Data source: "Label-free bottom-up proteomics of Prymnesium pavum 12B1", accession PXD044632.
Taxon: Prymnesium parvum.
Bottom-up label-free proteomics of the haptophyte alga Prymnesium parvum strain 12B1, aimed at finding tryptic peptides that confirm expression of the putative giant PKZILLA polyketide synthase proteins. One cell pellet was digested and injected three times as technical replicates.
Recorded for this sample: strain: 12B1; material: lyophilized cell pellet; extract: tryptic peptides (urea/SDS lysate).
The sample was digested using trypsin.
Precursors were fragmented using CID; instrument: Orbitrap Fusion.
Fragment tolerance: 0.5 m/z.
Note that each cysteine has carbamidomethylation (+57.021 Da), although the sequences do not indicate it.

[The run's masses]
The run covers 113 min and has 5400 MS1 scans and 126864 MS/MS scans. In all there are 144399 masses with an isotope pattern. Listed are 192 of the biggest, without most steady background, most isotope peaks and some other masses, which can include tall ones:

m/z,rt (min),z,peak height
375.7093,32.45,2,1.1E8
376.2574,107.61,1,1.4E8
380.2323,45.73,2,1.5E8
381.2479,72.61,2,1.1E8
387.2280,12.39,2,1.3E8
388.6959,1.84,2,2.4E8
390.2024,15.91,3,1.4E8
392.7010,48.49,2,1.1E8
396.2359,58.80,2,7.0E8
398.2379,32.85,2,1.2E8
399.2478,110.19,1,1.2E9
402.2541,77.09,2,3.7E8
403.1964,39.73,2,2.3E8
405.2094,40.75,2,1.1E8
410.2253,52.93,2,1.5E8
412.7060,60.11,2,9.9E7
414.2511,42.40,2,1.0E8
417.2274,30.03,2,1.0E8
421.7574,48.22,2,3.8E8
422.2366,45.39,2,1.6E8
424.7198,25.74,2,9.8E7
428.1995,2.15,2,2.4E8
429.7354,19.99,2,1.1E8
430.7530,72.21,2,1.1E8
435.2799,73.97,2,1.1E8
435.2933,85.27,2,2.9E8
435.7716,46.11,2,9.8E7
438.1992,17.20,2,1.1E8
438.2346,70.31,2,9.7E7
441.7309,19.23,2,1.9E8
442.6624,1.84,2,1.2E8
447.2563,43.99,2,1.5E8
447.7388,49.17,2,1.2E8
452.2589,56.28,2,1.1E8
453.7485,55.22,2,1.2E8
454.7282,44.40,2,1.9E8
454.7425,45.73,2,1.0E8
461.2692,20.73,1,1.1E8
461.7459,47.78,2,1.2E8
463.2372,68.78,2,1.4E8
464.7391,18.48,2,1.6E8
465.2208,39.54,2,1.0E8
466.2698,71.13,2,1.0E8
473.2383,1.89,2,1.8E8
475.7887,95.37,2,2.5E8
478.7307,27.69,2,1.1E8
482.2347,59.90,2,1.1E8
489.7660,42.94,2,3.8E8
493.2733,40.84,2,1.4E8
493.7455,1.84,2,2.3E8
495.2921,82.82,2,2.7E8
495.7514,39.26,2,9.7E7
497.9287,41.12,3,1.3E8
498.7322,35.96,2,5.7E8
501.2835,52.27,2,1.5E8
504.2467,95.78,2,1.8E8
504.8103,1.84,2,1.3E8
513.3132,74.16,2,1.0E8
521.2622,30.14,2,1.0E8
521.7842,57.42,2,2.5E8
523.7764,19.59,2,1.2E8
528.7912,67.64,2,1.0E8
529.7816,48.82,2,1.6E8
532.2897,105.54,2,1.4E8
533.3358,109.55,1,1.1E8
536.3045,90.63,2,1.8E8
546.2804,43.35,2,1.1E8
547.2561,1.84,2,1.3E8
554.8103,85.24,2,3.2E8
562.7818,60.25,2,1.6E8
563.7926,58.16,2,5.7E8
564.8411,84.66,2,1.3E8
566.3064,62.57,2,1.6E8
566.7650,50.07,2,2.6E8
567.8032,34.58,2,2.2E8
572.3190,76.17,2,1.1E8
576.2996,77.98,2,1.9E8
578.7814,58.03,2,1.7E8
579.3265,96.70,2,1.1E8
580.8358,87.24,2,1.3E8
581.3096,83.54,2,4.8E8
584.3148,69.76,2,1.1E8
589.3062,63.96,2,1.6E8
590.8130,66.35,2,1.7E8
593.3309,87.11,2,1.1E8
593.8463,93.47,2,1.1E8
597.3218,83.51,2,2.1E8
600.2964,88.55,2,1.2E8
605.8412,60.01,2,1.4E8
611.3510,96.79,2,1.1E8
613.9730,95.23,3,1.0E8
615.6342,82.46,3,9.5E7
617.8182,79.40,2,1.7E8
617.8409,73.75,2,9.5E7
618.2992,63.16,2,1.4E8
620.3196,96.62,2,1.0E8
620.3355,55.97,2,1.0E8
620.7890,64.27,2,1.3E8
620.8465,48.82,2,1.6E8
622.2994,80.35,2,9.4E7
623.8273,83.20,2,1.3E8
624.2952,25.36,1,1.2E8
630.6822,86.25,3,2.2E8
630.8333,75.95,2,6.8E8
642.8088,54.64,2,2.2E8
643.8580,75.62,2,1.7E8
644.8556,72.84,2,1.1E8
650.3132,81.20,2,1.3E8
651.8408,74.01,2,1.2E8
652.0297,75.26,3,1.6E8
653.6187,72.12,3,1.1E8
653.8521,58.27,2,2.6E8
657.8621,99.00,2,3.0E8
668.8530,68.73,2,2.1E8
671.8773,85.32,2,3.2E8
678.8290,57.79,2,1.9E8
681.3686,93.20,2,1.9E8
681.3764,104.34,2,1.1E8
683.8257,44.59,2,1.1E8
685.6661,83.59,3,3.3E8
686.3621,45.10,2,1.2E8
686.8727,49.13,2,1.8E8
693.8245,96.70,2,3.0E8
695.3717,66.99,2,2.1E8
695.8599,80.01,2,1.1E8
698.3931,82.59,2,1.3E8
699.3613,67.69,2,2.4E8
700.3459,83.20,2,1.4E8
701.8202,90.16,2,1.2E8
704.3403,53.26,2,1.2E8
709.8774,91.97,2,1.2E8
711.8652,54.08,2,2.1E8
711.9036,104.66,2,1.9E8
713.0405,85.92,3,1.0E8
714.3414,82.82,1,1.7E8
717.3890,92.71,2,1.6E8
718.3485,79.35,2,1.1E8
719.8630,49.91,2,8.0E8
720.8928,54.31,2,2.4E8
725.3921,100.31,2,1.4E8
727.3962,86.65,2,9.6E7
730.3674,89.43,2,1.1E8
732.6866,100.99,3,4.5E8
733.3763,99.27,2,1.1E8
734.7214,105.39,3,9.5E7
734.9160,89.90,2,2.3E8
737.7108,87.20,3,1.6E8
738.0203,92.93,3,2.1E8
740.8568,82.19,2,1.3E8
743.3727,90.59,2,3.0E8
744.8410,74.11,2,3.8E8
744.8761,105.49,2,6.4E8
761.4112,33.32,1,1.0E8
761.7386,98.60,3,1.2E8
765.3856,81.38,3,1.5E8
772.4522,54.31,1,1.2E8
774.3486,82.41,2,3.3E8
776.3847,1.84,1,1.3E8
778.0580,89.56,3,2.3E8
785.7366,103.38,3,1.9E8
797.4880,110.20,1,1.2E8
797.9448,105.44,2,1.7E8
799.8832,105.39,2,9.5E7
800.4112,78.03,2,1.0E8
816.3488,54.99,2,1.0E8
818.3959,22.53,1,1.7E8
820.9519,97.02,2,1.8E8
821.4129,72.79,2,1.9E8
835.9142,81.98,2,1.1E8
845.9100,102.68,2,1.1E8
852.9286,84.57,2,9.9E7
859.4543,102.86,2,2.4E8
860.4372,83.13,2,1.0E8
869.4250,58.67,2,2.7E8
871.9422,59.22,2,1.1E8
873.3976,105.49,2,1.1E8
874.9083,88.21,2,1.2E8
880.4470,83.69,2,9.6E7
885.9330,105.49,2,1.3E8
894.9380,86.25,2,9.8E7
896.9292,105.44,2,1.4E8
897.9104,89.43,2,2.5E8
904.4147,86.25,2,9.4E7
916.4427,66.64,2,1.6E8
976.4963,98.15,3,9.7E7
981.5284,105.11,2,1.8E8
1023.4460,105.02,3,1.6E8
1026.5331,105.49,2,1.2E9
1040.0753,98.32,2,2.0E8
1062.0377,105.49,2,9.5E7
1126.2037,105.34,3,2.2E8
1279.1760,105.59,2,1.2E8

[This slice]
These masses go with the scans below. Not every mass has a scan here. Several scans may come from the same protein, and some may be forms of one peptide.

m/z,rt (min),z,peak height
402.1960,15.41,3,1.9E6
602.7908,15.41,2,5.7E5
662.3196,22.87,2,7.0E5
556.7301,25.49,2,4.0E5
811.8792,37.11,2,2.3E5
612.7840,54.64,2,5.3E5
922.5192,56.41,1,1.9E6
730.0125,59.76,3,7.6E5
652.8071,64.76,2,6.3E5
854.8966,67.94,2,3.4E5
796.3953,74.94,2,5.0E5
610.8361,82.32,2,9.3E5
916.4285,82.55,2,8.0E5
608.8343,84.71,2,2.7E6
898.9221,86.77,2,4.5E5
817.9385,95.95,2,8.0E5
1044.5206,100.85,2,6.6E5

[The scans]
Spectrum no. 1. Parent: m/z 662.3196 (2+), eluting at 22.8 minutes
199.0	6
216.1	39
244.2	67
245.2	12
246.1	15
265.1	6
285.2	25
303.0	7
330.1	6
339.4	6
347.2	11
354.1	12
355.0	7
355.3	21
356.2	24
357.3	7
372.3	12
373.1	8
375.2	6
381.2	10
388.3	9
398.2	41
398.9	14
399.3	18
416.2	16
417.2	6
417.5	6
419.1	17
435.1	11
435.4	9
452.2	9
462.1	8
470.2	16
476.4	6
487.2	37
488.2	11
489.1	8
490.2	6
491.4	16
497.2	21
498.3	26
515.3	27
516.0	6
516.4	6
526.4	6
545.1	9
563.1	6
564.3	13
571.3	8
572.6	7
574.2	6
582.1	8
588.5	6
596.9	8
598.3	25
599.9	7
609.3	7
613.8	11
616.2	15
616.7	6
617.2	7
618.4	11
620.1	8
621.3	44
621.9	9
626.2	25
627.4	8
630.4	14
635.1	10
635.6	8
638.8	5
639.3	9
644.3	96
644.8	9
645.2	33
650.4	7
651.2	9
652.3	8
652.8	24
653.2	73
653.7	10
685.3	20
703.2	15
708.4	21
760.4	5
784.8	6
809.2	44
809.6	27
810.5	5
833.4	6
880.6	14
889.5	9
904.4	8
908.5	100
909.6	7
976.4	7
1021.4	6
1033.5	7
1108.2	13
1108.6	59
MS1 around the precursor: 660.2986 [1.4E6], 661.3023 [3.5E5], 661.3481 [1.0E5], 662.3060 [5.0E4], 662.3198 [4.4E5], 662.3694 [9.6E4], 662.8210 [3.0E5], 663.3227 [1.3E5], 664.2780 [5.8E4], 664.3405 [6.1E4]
Candidates, best first:
- SQSIVTSGESGSGK (0.99)
Peak annotations: 908.5 is y10; 653.2 is prec-H2O(2+); 1108.6 is y12; 809.2 is y9; 621.3 is y7; 398.2 is b4-H2O; 216.1 is b2; 515.3 is b5; 498.3 is b5-NH3; 598.3 is b6-H2O; 285.2 is b3-H2O; 708.4 is y8; 685.3 is b7-H2O; 416.2 is b4; 616.2 is b6; 564.3 is y6; 435.4 is y5; 889.5 is b9; 388.3 is a4; 1033.5 is b11; 303.0 is b3; 976.4 is b10; 909.6 is y10 iso1; 588.5 is a6; 760.4 is b8

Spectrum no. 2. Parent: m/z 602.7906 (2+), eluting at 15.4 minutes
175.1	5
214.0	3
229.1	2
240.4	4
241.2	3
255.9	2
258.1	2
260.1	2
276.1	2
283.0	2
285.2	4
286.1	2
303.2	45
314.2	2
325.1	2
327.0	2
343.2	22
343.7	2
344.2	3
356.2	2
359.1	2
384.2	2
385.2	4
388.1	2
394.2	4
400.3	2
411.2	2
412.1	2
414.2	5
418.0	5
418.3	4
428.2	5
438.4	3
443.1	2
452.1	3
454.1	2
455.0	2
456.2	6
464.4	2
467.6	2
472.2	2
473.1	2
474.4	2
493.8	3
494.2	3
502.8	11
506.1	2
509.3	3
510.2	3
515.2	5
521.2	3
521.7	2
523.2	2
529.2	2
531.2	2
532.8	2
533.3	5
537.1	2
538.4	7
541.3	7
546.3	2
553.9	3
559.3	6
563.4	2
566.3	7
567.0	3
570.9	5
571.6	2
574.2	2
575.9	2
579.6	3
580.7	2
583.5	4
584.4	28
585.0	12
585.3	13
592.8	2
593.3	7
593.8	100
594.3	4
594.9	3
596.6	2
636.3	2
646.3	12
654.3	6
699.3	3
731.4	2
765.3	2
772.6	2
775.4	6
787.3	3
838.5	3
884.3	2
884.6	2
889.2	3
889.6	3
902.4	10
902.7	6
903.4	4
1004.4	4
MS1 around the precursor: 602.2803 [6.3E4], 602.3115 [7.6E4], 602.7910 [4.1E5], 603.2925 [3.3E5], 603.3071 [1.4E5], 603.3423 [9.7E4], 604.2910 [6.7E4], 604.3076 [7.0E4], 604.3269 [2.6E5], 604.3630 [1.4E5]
Candidates, best first:
- EATQELDDKR (0.99)
Peak annotations: 593.8 is prec-H2O(2+); 303.2 is y2; 646.3 is y5; 502.8 is y8(2+); 902.4 is b8; 541.3 is b5-H2O; 559.3 is b5; 775.4 is y6; 654.3 is b6-H2O; 533.3 is y4; 175.1 is y1; 1004.4 is y8; 418.3 is y3; 787.3 is b7

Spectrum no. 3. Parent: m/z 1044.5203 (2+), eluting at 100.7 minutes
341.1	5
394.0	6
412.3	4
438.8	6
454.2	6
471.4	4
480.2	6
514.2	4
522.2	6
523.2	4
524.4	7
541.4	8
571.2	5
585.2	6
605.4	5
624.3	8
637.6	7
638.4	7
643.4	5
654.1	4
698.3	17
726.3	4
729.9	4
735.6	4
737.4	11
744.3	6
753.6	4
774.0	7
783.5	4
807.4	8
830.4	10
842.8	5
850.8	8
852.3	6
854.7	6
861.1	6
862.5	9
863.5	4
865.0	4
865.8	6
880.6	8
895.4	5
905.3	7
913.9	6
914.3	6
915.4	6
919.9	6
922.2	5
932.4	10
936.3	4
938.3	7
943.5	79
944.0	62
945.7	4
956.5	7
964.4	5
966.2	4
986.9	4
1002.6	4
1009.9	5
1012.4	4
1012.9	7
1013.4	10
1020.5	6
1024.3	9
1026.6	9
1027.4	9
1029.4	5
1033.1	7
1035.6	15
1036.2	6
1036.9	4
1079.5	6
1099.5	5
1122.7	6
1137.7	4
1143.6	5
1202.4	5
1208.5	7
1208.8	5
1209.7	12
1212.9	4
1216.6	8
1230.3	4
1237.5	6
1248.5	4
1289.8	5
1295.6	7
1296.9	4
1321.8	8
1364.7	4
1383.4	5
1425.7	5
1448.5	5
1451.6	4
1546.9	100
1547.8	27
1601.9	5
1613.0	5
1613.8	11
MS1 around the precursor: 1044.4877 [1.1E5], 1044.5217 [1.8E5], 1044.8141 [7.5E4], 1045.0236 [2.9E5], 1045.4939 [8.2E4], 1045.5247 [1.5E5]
Candidates, best first:
- TTPELPQLEDLNLTSSSSR (0.99)
Peak annotations: 1546.9 is y14; 943.5 is y17(2+); 1547.8 is y14 iso1; 1035.6 is prec-H2O(2+); 1209.7 is a11; 737.4 is y7; 830.4 is y15(2+); 862.5 is b8-H2O; 880.6 is b8; 1321.8 is y12; 524.4 is b5-H2O

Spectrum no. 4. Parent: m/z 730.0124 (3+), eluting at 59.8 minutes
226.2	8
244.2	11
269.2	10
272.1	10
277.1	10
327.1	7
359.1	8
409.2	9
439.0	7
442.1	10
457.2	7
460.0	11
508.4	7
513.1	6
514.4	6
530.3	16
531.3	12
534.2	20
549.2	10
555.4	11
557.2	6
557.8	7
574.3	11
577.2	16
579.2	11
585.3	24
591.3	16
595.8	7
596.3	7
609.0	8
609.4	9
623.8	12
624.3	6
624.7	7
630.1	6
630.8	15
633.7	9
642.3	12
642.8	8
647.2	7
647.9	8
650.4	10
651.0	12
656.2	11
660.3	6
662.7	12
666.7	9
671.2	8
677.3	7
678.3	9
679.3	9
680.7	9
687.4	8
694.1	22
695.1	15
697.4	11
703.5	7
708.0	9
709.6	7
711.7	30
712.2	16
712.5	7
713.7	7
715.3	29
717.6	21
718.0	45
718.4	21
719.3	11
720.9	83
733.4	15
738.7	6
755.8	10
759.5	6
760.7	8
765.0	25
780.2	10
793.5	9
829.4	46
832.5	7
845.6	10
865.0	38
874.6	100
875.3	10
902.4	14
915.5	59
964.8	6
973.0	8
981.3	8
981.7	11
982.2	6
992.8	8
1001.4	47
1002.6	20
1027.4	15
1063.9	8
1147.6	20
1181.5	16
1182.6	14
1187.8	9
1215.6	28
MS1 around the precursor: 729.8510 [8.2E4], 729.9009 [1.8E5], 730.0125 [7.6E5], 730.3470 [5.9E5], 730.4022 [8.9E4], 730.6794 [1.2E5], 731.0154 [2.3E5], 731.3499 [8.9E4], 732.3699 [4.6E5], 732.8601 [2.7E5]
Candidates, best first:
- ADGDTAEVELQHSGQTITTSK (0.99)
Peak annotations: 915.5 is y17(2+); 1001.4 is b10 or y19(2+); 829.4 is y15(2+); 865.0 is y16(2+); 715.3 is y13(2+); 765.0 is y14(2+); 577.2 is y16(3+); 530.3 is y10(2+); 651.0 is y12(2+); 244.2 is b3; 460.0 is b5; 650.4 is y6; 442.1 is b5-H2O; 549.2 is y5; 1187.8 is y11; 973.0 is y18(2+); 359.1 is b4; 226.2 is b3-H2O; 677.3 is b13(2+); 759.5 is b8; 660.3 is b7

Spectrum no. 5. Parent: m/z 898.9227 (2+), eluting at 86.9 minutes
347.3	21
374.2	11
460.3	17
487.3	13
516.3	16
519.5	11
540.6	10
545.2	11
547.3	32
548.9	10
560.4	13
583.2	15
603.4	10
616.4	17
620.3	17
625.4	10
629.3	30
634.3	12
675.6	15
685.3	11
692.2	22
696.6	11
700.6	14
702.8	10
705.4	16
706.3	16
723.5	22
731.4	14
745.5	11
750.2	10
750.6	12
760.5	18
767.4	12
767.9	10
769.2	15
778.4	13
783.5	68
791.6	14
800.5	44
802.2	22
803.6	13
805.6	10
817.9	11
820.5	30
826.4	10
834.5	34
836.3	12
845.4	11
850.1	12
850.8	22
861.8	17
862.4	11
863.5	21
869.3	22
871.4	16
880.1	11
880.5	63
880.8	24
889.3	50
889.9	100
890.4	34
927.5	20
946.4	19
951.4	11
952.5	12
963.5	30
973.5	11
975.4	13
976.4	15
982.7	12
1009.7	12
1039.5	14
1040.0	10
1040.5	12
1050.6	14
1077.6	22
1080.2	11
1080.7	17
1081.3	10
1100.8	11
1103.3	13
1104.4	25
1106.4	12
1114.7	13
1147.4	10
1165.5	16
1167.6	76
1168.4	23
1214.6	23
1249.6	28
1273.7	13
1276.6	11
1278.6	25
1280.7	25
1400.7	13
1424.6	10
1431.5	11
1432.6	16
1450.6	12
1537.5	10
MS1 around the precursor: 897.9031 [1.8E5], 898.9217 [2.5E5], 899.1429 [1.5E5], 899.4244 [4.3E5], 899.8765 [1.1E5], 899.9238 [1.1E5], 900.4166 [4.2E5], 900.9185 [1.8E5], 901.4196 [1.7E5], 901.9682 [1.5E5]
Candidates, best first:
- (pyro)-QADVWNHDTIDTASLK (0.98)
Peak annotations: 889.9 is prec-H2O(2+); 834.5 is b7; 963.5 is y9; 1278.6 is b11; 1214.6 is y11; 347.3 is y3; 616.4 is y6-H2O; 1432.6 is b13-H2O; 583.2 is b5; 1050.6 is b9; 1400.7 is y12; 750.6 is y13(2+); 1450.6 is b13; 634.3 is y6; 1100.8 is y10; 519.5 is y5

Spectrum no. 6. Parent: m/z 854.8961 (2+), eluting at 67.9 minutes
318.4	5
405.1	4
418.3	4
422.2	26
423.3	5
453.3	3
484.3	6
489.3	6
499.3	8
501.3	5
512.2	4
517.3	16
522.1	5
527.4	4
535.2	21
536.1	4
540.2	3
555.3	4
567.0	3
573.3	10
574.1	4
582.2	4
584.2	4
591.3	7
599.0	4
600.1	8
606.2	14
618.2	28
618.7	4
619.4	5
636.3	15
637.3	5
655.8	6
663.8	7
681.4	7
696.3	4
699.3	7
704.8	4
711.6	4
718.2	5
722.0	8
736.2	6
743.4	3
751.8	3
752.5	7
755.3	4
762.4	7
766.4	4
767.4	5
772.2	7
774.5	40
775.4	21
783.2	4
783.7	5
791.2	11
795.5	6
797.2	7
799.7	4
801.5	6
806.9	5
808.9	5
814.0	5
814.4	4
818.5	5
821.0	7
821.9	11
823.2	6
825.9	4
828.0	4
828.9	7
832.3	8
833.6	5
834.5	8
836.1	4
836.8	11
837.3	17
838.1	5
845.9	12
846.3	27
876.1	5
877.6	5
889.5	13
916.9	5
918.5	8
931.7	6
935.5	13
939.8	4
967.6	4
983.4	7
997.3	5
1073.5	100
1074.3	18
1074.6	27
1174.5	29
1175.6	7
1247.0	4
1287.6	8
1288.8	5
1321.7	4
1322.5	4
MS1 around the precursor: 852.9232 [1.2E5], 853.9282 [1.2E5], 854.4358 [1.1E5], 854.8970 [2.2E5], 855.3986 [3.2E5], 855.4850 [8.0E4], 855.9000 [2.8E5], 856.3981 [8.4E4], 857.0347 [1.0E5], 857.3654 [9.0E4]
Candidates, best first:
- VSGGSFTPSDPAAICSR (0.99)
Peak annotations: 1073.5 is y10; 774.5 is y7; 1174.5 is y11 or b13; 618.2 is b7-H2O; 422.2 is y3; 775.4 is y7 iso1; 535.2 is y4 or b6; 517.3 is b6-H2O or y4-H2O; 636.3 is b7; 606.2 is y5; 889.5 is y8; 935.5 is b10; 845.9 is prec-H2O(2+); 1287.6 is b14; 423.3 is y3 iso1; 637.3 is b7 iso1; 1288.8 is b14 iso1; 405.1 is y3-NH3; 1321.7 is y12

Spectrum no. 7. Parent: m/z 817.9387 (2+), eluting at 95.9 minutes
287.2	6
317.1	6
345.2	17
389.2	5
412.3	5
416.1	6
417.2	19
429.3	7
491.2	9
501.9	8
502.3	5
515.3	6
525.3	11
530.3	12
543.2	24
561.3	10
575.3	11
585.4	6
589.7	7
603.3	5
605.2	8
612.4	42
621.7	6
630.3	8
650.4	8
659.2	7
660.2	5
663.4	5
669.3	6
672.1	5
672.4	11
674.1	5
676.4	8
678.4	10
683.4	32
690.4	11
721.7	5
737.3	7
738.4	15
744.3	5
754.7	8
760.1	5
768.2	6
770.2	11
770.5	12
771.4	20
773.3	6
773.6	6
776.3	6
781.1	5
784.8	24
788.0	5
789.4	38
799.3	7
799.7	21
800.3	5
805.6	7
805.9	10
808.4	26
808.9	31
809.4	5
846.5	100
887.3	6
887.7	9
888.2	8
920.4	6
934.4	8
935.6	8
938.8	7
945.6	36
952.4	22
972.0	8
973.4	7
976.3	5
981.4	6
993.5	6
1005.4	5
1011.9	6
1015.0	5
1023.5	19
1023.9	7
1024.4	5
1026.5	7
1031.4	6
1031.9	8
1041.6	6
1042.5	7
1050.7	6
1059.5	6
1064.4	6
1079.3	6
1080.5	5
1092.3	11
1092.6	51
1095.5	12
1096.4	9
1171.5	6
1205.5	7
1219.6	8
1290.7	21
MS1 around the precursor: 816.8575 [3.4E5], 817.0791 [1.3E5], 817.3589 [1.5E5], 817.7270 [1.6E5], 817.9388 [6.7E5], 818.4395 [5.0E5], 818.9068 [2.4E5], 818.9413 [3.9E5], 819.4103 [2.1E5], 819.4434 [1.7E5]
Candidates, best first:
- LDSGGLFVYAPVAPTK (0.99)
Peak annotations: 846.5 is y8; 1092.6 is y10; 612.4 is y6; 789.4 is b8; 945.6 is y9; 683.4 is y7; 808.9 is prec-H2O(2+); 543.2 is b6; 952.4 is b9; 1290.7 is b13; 771.4 is b8-H2O; 1023.5 is b10; 345.2 is y3; 525.3 is b6-H2O; 672.4 is b7-H2O; 690.4 is b7; 1219.6 is b12; 934.4 is b9-H2O

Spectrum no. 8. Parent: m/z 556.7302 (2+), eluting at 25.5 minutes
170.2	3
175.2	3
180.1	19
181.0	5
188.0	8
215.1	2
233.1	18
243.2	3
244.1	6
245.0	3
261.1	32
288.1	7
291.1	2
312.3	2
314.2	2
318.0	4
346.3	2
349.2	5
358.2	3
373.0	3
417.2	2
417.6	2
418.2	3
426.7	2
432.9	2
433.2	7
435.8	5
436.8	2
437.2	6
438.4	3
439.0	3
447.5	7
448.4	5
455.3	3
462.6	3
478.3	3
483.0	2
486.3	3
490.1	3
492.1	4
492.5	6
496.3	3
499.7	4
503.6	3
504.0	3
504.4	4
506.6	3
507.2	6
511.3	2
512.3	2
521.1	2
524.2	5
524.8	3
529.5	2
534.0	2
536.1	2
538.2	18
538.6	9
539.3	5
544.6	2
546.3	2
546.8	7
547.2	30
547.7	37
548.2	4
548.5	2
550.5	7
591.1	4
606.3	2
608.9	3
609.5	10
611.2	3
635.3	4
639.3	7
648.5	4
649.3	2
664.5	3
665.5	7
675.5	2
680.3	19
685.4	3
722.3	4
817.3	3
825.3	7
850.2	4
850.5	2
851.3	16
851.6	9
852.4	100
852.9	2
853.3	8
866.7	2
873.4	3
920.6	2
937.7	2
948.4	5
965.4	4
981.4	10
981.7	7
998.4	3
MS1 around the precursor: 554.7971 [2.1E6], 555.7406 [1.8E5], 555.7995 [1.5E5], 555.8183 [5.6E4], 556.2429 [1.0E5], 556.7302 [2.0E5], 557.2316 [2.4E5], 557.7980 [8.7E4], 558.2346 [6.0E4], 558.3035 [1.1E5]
Candidates, best first:
- MEGDAMETTK (0.99)
Peak annotations: 852.4 is y8; 547.7 is prec-H2O(2+); 261.1 is b2; 680.3 is y6; 233.1 is a2; 609.5 is y5; 981.4 is y9; 433.2 is b4; 349.2 is y3; 948.4 is b9-H2O; 635.3 is b6; 486.3 is b5-H2O; 478.3 is y4; 243.2 is b2-H2O

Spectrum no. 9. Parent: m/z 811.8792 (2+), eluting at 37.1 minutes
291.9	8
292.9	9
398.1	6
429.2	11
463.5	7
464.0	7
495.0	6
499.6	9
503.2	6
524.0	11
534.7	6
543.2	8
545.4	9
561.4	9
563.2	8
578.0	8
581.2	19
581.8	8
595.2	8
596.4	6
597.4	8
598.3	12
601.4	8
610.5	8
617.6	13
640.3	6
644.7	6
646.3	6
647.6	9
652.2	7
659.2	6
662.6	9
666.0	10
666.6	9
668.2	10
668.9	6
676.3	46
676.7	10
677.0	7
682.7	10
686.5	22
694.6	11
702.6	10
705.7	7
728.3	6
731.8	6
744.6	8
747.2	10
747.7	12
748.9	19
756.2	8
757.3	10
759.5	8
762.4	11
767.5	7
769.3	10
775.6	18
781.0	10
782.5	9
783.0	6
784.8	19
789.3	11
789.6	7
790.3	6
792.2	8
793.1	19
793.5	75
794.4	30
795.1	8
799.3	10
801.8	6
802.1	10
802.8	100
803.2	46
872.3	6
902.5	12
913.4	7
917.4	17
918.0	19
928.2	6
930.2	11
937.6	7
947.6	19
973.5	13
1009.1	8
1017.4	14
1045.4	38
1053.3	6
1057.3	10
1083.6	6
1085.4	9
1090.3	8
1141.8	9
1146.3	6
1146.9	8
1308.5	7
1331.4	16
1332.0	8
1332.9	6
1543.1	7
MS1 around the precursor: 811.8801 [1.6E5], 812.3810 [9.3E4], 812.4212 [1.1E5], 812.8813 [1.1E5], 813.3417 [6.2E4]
Candidates, best first:
- QYGQTQQISCNPAK (0.99)
Peak annotations: 802.8 is prec-H2O(2+); 676.3 is y6; 1045.4 is y9; 947.6 is b8; 917.4 is y8; 1331.4 is y12; 1017.4 is b9-NH3; 747.7 is y13(2+); 789.3 is y7; 429.2 is y4; 561.4 is b5-NH3; 666.6 is y12(2+); 578.0 is b5; 291.9 is b2; 1308.5 is b11; 659.2 is y6-NH3

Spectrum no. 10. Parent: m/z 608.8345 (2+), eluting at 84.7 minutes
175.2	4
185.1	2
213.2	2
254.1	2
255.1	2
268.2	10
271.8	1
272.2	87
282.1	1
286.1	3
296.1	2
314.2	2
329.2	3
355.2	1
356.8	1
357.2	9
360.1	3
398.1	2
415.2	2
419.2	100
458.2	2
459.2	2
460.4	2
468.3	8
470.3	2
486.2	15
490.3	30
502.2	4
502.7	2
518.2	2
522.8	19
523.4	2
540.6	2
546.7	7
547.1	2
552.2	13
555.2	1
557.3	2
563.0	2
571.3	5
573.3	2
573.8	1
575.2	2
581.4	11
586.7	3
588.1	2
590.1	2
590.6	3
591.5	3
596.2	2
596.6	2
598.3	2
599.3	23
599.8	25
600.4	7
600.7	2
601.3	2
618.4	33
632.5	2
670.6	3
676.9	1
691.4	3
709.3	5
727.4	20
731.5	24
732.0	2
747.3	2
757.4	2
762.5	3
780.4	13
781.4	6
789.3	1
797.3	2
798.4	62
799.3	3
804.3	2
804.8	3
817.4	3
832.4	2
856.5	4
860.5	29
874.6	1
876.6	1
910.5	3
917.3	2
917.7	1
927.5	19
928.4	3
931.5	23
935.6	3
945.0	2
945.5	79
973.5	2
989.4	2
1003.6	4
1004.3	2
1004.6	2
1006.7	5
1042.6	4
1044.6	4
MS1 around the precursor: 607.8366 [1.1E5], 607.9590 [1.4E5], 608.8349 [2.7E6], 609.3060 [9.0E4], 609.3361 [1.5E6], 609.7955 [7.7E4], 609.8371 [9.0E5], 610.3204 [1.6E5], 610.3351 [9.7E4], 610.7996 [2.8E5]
Candidates, best first:
- ATLAELQAFPR (0.99)
Peak annotations: 419.2 is y3; 272.2 is y2; 945.5 is b9; 798.4 is b8; 618.4 is y5; 490.3 is y4; 860.5 is y7; 599.8 is prec-H2O(2+); 731.5 is y6; 931.5 is y8; 599.3 is b6; 727.4 is b7; 522.8 is y9(2+); 927.5 is b9-H2O; 486.2 is b5; 780.4 is b8-H2O; 581.4 is b6-H2O; 268.2 is b3-H2O; 357.2 is b4; 468.3 is b5-H2O; 709.3 is b7-H2O; 571.3 is a6; 1044.6 is y9; 175.2 is y1; 1042.6 is b10; 329.2 is a4; 799.3 is b8 iso1; 286.1 is b3; 255.1 is y2-NH3

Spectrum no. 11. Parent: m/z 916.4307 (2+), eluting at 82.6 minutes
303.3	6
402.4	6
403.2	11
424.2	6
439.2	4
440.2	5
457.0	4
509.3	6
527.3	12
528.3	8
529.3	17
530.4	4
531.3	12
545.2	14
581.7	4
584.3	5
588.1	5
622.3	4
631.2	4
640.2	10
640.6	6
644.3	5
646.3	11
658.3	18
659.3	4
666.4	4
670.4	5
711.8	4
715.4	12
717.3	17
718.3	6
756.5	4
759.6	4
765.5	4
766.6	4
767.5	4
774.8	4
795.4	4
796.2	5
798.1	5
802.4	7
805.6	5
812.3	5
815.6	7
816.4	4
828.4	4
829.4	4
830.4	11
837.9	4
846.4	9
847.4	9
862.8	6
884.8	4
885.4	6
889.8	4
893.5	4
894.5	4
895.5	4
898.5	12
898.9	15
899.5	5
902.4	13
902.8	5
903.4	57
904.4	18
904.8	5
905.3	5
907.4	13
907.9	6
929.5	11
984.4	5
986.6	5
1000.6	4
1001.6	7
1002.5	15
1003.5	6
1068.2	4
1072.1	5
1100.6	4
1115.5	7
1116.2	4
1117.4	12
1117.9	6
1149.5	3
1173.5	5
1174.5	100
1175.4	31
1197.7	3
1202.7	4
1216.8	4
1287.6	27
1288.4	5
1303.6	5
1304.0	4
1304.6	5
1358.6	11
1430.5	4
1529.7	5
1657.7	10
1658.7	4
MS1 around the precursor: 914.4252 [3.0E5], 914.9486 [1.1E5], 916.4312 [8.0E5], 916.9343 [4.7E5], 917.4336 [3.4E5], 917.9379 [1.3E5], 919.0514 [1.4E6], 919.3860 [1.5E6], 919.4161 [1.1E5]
Candidates, best first:
- SSLDAAIGDVGEADEVQR (0.99)
Peak annotations: 1174.5 is y11; 903.4 is y8; 1175.4 is y11 iso1; 1287.6 is y12; 658.3 is b7; 904.4 is y8 iso1; 717.3 is y6; 1002.5 is y9; 545.2 is b6; 907.4 is prec-H2O(2+); 715.4 is b8; 1117.4 is y10; 527.3 is b6-H2O; 531.3 is y4; 646.3 is y5; 1358.6 is y13; 929.5 is b10; 403.2 is b4; 830.4 is b9; 640.2 is b7-H2O; 1657.7 is b17 or y16; 846.4 is y7; 1115.5 is b12; 885.4 is y8-H2O; 1003.5 is y9 iso1; 718.3 is y6 iso1; 1529.7 is b16; 984.4 is y9-H2O; 812.3 is b9-H2O; 1288.4 is y12 iso1; 644.3 is y12(2+); 986.6 is b11; 1430.5 is b15; 659.3 is b7 iso1; 828.4 is y7-H2O

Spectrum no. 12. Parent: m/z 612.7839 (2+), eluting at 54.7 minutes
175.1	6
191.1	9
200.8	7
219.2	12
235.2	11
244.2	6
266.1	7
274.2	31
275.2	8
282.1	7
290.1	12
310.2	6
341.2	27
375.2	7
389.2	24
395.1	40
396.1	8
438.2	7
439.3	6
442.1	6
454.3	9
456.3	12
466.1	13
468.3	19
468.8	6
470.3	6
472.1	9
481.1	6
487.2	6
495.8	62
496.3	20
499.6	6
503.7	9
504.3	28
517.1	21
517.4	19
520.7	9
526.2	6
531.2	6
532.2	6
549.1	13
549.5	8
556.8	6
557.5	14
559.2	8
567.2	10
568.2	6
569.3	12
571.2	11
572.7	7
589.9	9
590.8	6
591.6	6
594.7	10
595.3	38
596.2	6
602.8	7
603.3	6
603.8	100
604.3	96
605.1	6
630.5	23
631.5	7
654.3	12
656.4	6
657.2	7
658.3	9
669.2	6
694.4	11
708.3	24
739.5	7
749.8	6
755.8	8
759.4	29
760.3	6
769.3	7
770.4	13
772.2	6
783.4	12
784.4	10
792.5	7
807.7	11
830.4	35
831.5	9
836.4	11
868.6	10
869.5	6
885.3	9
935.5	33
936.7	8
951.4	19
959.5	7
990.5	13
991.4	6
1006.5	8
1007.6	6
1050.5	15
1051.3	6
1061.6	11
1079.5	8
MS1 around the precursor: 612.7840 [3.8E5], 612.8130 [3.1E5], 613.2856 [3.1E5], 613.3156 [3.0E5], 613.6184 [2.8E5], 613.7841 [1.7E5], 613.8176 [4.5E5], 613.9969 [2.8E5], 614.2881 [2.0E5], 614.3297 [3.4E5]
Candidates, best first:
- YACAELQDVR (0.99)
Peak annotations: 603.8 is prec-H2O(2+); 495.8 is y8(2+); 395.1 is b3; 595.3 is b5; 830.4 is y7; 274.2 is y2; 759.4 is y6; 708.3 is b6; 389.2 is y3; 630.5 is y5; 517.1 is y4; 951.4 is b8; 1050.5 is b9; 466.1 is b4; 990.5 is y8; 836.4 is b7; 1061.6 is y9; 235.2 is b2; 567.2 is a5; 831.5 is y7 iso1; 396.1 is b3 iso1; 631.5 is y5 iso1; 438.2 is a4; 596.2 is b5 iso1; 991.4 is y8 iso1; 760.3 is y6 iso1; 175.1 is y1; 1051.3 is b9 iso1

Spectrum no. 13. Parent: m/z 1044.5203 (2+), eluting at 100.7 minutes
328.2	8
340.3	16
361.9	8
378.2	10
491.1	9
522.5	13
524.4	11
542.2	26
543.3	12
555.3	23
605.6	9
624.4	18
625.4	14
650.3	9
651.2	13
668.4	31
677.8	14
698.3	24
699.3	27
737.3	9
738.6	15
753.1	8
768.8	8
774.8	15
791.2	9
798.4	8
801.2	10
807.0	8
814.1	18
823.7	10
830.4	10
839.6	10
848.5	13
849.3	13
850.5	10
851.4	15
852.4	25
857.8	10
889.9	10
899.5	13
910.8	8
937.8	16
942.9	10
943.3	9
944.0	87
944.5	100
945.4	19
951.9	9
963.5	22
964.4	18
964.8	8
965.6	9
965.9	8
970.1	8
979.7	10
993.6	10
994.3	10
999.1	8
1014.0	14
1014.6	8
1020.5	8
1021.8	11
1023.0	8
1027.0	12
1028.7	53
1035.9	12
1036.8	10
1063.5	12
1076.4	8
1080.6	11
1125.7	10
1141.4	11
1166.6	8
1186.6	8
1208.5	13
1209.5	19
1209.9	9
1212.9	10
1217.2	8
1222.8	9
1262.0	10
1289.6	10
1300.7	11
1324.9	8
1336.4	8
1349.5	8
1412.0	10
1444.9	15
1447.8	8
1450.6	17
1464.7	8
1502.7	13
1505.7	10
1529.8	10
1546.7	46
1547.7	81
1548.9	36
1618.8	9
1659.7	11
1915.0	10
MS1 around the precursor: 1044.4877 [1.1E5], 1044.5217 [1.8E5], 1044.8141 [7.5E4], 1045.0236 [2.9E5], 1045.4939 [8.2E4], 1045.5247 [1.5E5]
The same precursor as scan 3 and at about the same time. Recurring here: scan 3's y7, y14 and y15(2+).
Candidates, best first:
- TTPELPQLEDLNLTSSSSR (0.99)
Peak annotations: 1547.7 is b14-H2O; 1546.7 is y14; 1548.9 is b14-H2O iso1; 542.2 is b5; 852.4 is a8; 624.4 is y6; 851.4 is y8; 1208.5 is y11; 543.3 is b5 iso1; 1659.7 is y15; 1529.8 is y14-NH3; 830.4 is y15(2+); 737.3 is y7; 1447.8 is b13-NH3; 1464.7 is b13

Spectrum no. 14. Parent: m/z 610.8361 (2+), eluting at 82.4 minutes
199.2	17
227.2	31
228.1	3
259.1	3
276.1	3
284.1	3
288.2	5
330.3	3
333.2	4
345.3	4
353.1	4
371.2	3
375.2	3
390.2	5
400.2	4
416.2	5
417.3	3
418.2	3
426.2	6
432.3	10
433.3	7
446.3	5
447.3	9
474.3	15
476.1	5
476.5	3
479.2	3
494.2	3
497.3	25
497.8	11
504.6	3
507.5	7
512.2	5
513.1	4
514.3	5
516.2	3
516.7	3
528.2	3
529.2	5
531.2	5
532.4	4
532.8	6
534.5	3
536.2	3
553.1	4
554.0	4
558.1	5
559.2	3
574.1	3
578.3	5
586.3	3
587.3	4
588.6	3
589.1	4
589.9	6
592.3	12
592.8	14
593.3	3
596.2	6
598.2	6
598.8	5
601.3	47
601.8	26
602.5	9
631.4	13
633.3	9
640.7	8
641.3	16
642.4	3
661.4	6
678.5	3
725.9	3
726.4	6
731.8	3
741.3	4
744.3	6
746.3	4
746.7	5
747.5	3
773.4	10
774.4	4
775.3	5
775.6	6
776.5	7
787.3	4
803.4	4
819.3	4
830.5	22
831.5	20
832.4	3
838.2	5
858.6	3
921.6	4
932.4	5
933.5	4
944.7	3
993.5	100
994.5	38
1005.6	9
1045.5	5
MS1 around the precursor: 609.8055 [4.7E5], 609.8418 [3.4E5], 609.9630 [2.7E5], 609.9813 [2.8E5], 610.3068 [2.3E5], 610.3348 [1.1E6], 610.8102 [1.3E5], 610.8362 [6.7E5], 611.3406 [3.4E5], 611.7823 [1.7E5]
Candidates, best first:
- IIYGGELGELR picked at isotope +1 (0.99)
Peak annotations: 993.5 is y9; 601.3 is prec-H2O(2+); 994.5 is y9 iso1; 227.2 is b2; 497.3 is y9(2+); 830.5 is y8; 199.2 is a2; 474.3 is y4; 773.4 is y7; 633.3 is b6; 447.3 is b4; 932.4 is b9; 288.2 is y2; 390.2 is b3; 1045.5 is b10; 587.3 is y5; 803.4 is b8; 774.4 is y7 iso1; 746.3 is b7; 400.2 is y3-NH3; 933.5 is b9 iso1

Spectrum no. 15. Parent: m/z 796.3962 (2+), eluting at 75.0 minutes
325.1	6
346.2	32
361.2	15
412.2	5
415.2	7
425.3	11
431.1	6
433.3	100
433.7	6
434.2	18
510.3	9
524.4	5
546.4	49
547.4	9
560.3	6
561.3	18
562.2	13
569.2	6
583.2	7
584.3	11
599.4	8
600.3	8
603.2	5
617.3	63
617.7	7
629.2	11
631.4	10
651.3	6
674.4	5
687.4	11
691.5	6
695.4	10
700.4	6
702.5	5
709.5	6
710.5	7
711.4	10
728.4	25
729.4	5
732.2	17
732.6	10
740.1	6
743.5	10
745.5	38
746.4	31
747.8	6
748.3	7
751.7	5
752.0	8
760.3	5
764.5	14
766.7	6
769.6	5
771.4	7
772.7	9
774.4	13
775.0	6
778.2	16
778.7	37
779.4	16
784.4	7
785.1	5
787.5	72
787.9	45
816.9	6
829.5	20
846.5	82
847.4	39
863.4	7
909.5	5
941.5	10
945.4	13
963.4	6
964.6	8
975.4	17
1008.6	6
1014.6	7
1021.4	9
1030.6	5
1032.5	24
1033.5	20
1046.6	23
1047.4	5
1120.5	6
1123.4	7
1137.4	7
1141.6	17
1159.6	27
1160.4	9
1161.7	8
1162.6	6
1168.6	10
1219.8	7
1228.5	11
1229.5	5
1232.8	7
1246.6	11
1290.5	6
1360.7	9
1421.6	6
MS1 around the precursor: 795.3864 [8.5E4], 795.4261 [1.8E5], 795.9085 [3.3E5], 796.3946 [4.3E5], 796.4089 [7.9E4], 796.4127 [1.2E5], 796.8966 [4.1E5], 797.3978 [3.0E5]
Candidates, best first:
- LSTEESVTQALSNGR (0.99)
Peak annotations: 433.3 is y4; 846.5 is y8; 787.5 is prec-H2O(2+); 617.3 is y6; 546.4 is y5; 745.5 is y7; 346.2 is y3; 1159.6 is b11; 728.4 is b7-H2O; 1032.5 is y10; 1046.6 is b10; 829.5 is b8-H2O or y8-NH3; 975.4 is b9; 1141.6 is b11-H2O; 945.4 is y9; 1246.6 is b12; 547.4 is y5 iso1; 1360.7 is b13; 600.3 is y6-NH3; 599.4 is y6-H2O; 1161.7 is y11; 1014.6 is y10-H2O; 431.1 is b4; 1162.6 is y11 iso1; 560.3 is b5; 740.1 is y14(2+); 729.4 is b7-H2O iso1

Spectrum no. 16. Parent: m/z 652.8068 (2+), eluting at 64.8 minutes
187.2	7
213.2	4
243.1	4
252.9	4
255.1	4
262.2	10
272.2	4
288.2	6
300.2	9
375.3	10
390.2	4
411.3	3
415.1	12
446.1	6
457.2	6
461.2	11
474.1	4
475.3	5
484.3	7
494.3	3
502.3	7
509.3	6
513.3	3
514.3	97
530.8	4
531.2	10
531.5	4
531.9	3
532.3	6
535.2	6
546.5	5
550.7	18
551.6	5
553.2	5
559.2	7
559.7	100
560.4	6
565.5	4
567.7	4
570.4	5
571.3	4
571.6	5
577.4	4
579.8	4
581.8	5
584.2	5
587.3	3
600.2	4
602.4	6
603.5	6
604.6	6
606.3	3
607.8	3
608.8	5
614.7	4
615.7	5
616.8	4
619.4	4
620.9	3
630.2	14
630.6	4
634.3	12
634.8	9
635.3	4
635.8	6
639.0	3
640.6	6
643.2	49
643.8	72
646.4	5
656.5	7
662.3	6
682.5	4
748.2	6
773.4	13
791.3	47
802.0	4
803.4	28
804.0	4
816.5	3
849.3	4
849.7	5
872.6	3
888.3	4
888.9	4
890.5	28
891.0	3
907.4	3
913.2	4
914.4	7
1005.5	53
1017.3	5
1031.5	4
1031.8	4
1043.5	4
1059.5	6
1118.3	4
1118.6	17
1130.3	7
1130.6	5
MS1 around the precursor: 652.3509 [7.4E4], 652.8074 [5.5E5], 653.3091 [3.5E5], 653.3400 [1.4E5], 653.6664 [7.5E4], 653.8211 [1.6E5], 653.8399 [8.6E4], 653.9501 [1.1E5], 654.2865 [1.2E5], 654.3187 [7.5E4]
Candidates, best first:
- SVLDSCEPELR (0.99)
Peak annotations: 559.7 is y9(2+); 514.3 is y4; 643.8 is prec-H2O(2+); 1005.5 is y8; 643.2 is y5; 791.3 is b7; 890.5 is y7; 803.4 is y6; 550.7 is y9-H2O(2+); 1118.6 is y9; 773.4 is b7-H2O; 415.1 is b4; 634.3 is a6; 300.2 is b3; 484.3 is b5-H2O; 187.2 is b2; 502.3 is b5; 288.2 is y2; 662.3 is b6; 1017.3 is b9; 272.2 is a3

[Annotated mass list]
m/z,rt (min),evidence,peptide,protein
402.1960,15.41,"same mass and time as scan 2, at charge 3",EATQELDDKR,Myosin motor domain-containing protein (A0AB34J8H1)
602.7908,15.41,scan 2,EATQELDDKR,Myosin motor domain-containing protein (A0AB34J8H1)
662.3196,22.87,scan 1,SQSIVTSGESGSGK,Myosin motor domain-containing protein (A0AB34J8H1)
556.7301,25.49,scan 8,MEGDAMETTK,Myosin motor domain-containing protein (A0AB34J8H1)
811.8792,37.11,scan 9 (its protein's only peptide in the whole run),QYGQTQQISCNPAK,Uncharacterized protein (A0AB34IUX7) (rests on one peptide)
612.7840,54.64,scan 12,YACAELQDVR,Myosin motor domain-containing protein (A0AB34J8H1)
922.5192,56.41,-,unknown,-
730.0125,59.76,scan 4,ADGDTAEVELQHSGQTITTSK,Myosin motor domain-containing protein (A0AB34J8H1)
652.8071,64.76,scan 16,SVLDSCEPELR,Myosin motor domain-containing protein (A0AB34J8H1)
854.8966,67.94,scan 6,VSGGSFTPSDPAAICSR,Myosin motor domain-containing protein (A0AB34J8H1)
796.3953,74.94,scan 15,LSTEESVTQALSNGR,Myosin motor domain-containing protein (A0AB34J8H1)
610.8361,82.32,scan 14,IIYGGELGELR picked at isotope +1,Myosin motor domain-containing protein (A0AB34J8H1)
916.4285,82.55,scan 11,SSLDAAIGDVGEADEVQR,Myosin motor domain-containing protein (A0AB34J8H1)
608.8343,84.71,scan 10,ATLAELQAFPR,Myosin motor domain-containing protein (A0AB34J8H1)
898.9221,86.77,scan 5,(pyro)-QADVWNHDTIDTASLK,Myosin motor domain-containing protein (A0AB34J8H1)
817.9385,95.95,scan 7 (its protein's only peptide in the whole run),LDSGGLFVYAPVAPTK,DUF4336 domain-containing protein (A0AB34J8H9) (rests on one peptide)
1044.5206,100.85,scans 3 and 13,TTPELPQLEDLNLTSSSSR,Protein kinase domain-containing protein (A0AB34J9Q1)

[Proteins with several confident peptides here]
- Scans 1, 2, 4, 5, 6, 8, 10, 11, 12, 14, 15 and 16: 12 peptides of Myosin motor domain-containing protein (AB1Y20_003988, A0AB34J8H1). These scans cover residues 209-229, 328-341, 627-636, 1598-1612, 1745-1762, 1983-1992, 2137-2147, 2203-2212, 2343-2358, 3009-3025, 3556-3566 and 3666-3676 of its 3960 residues.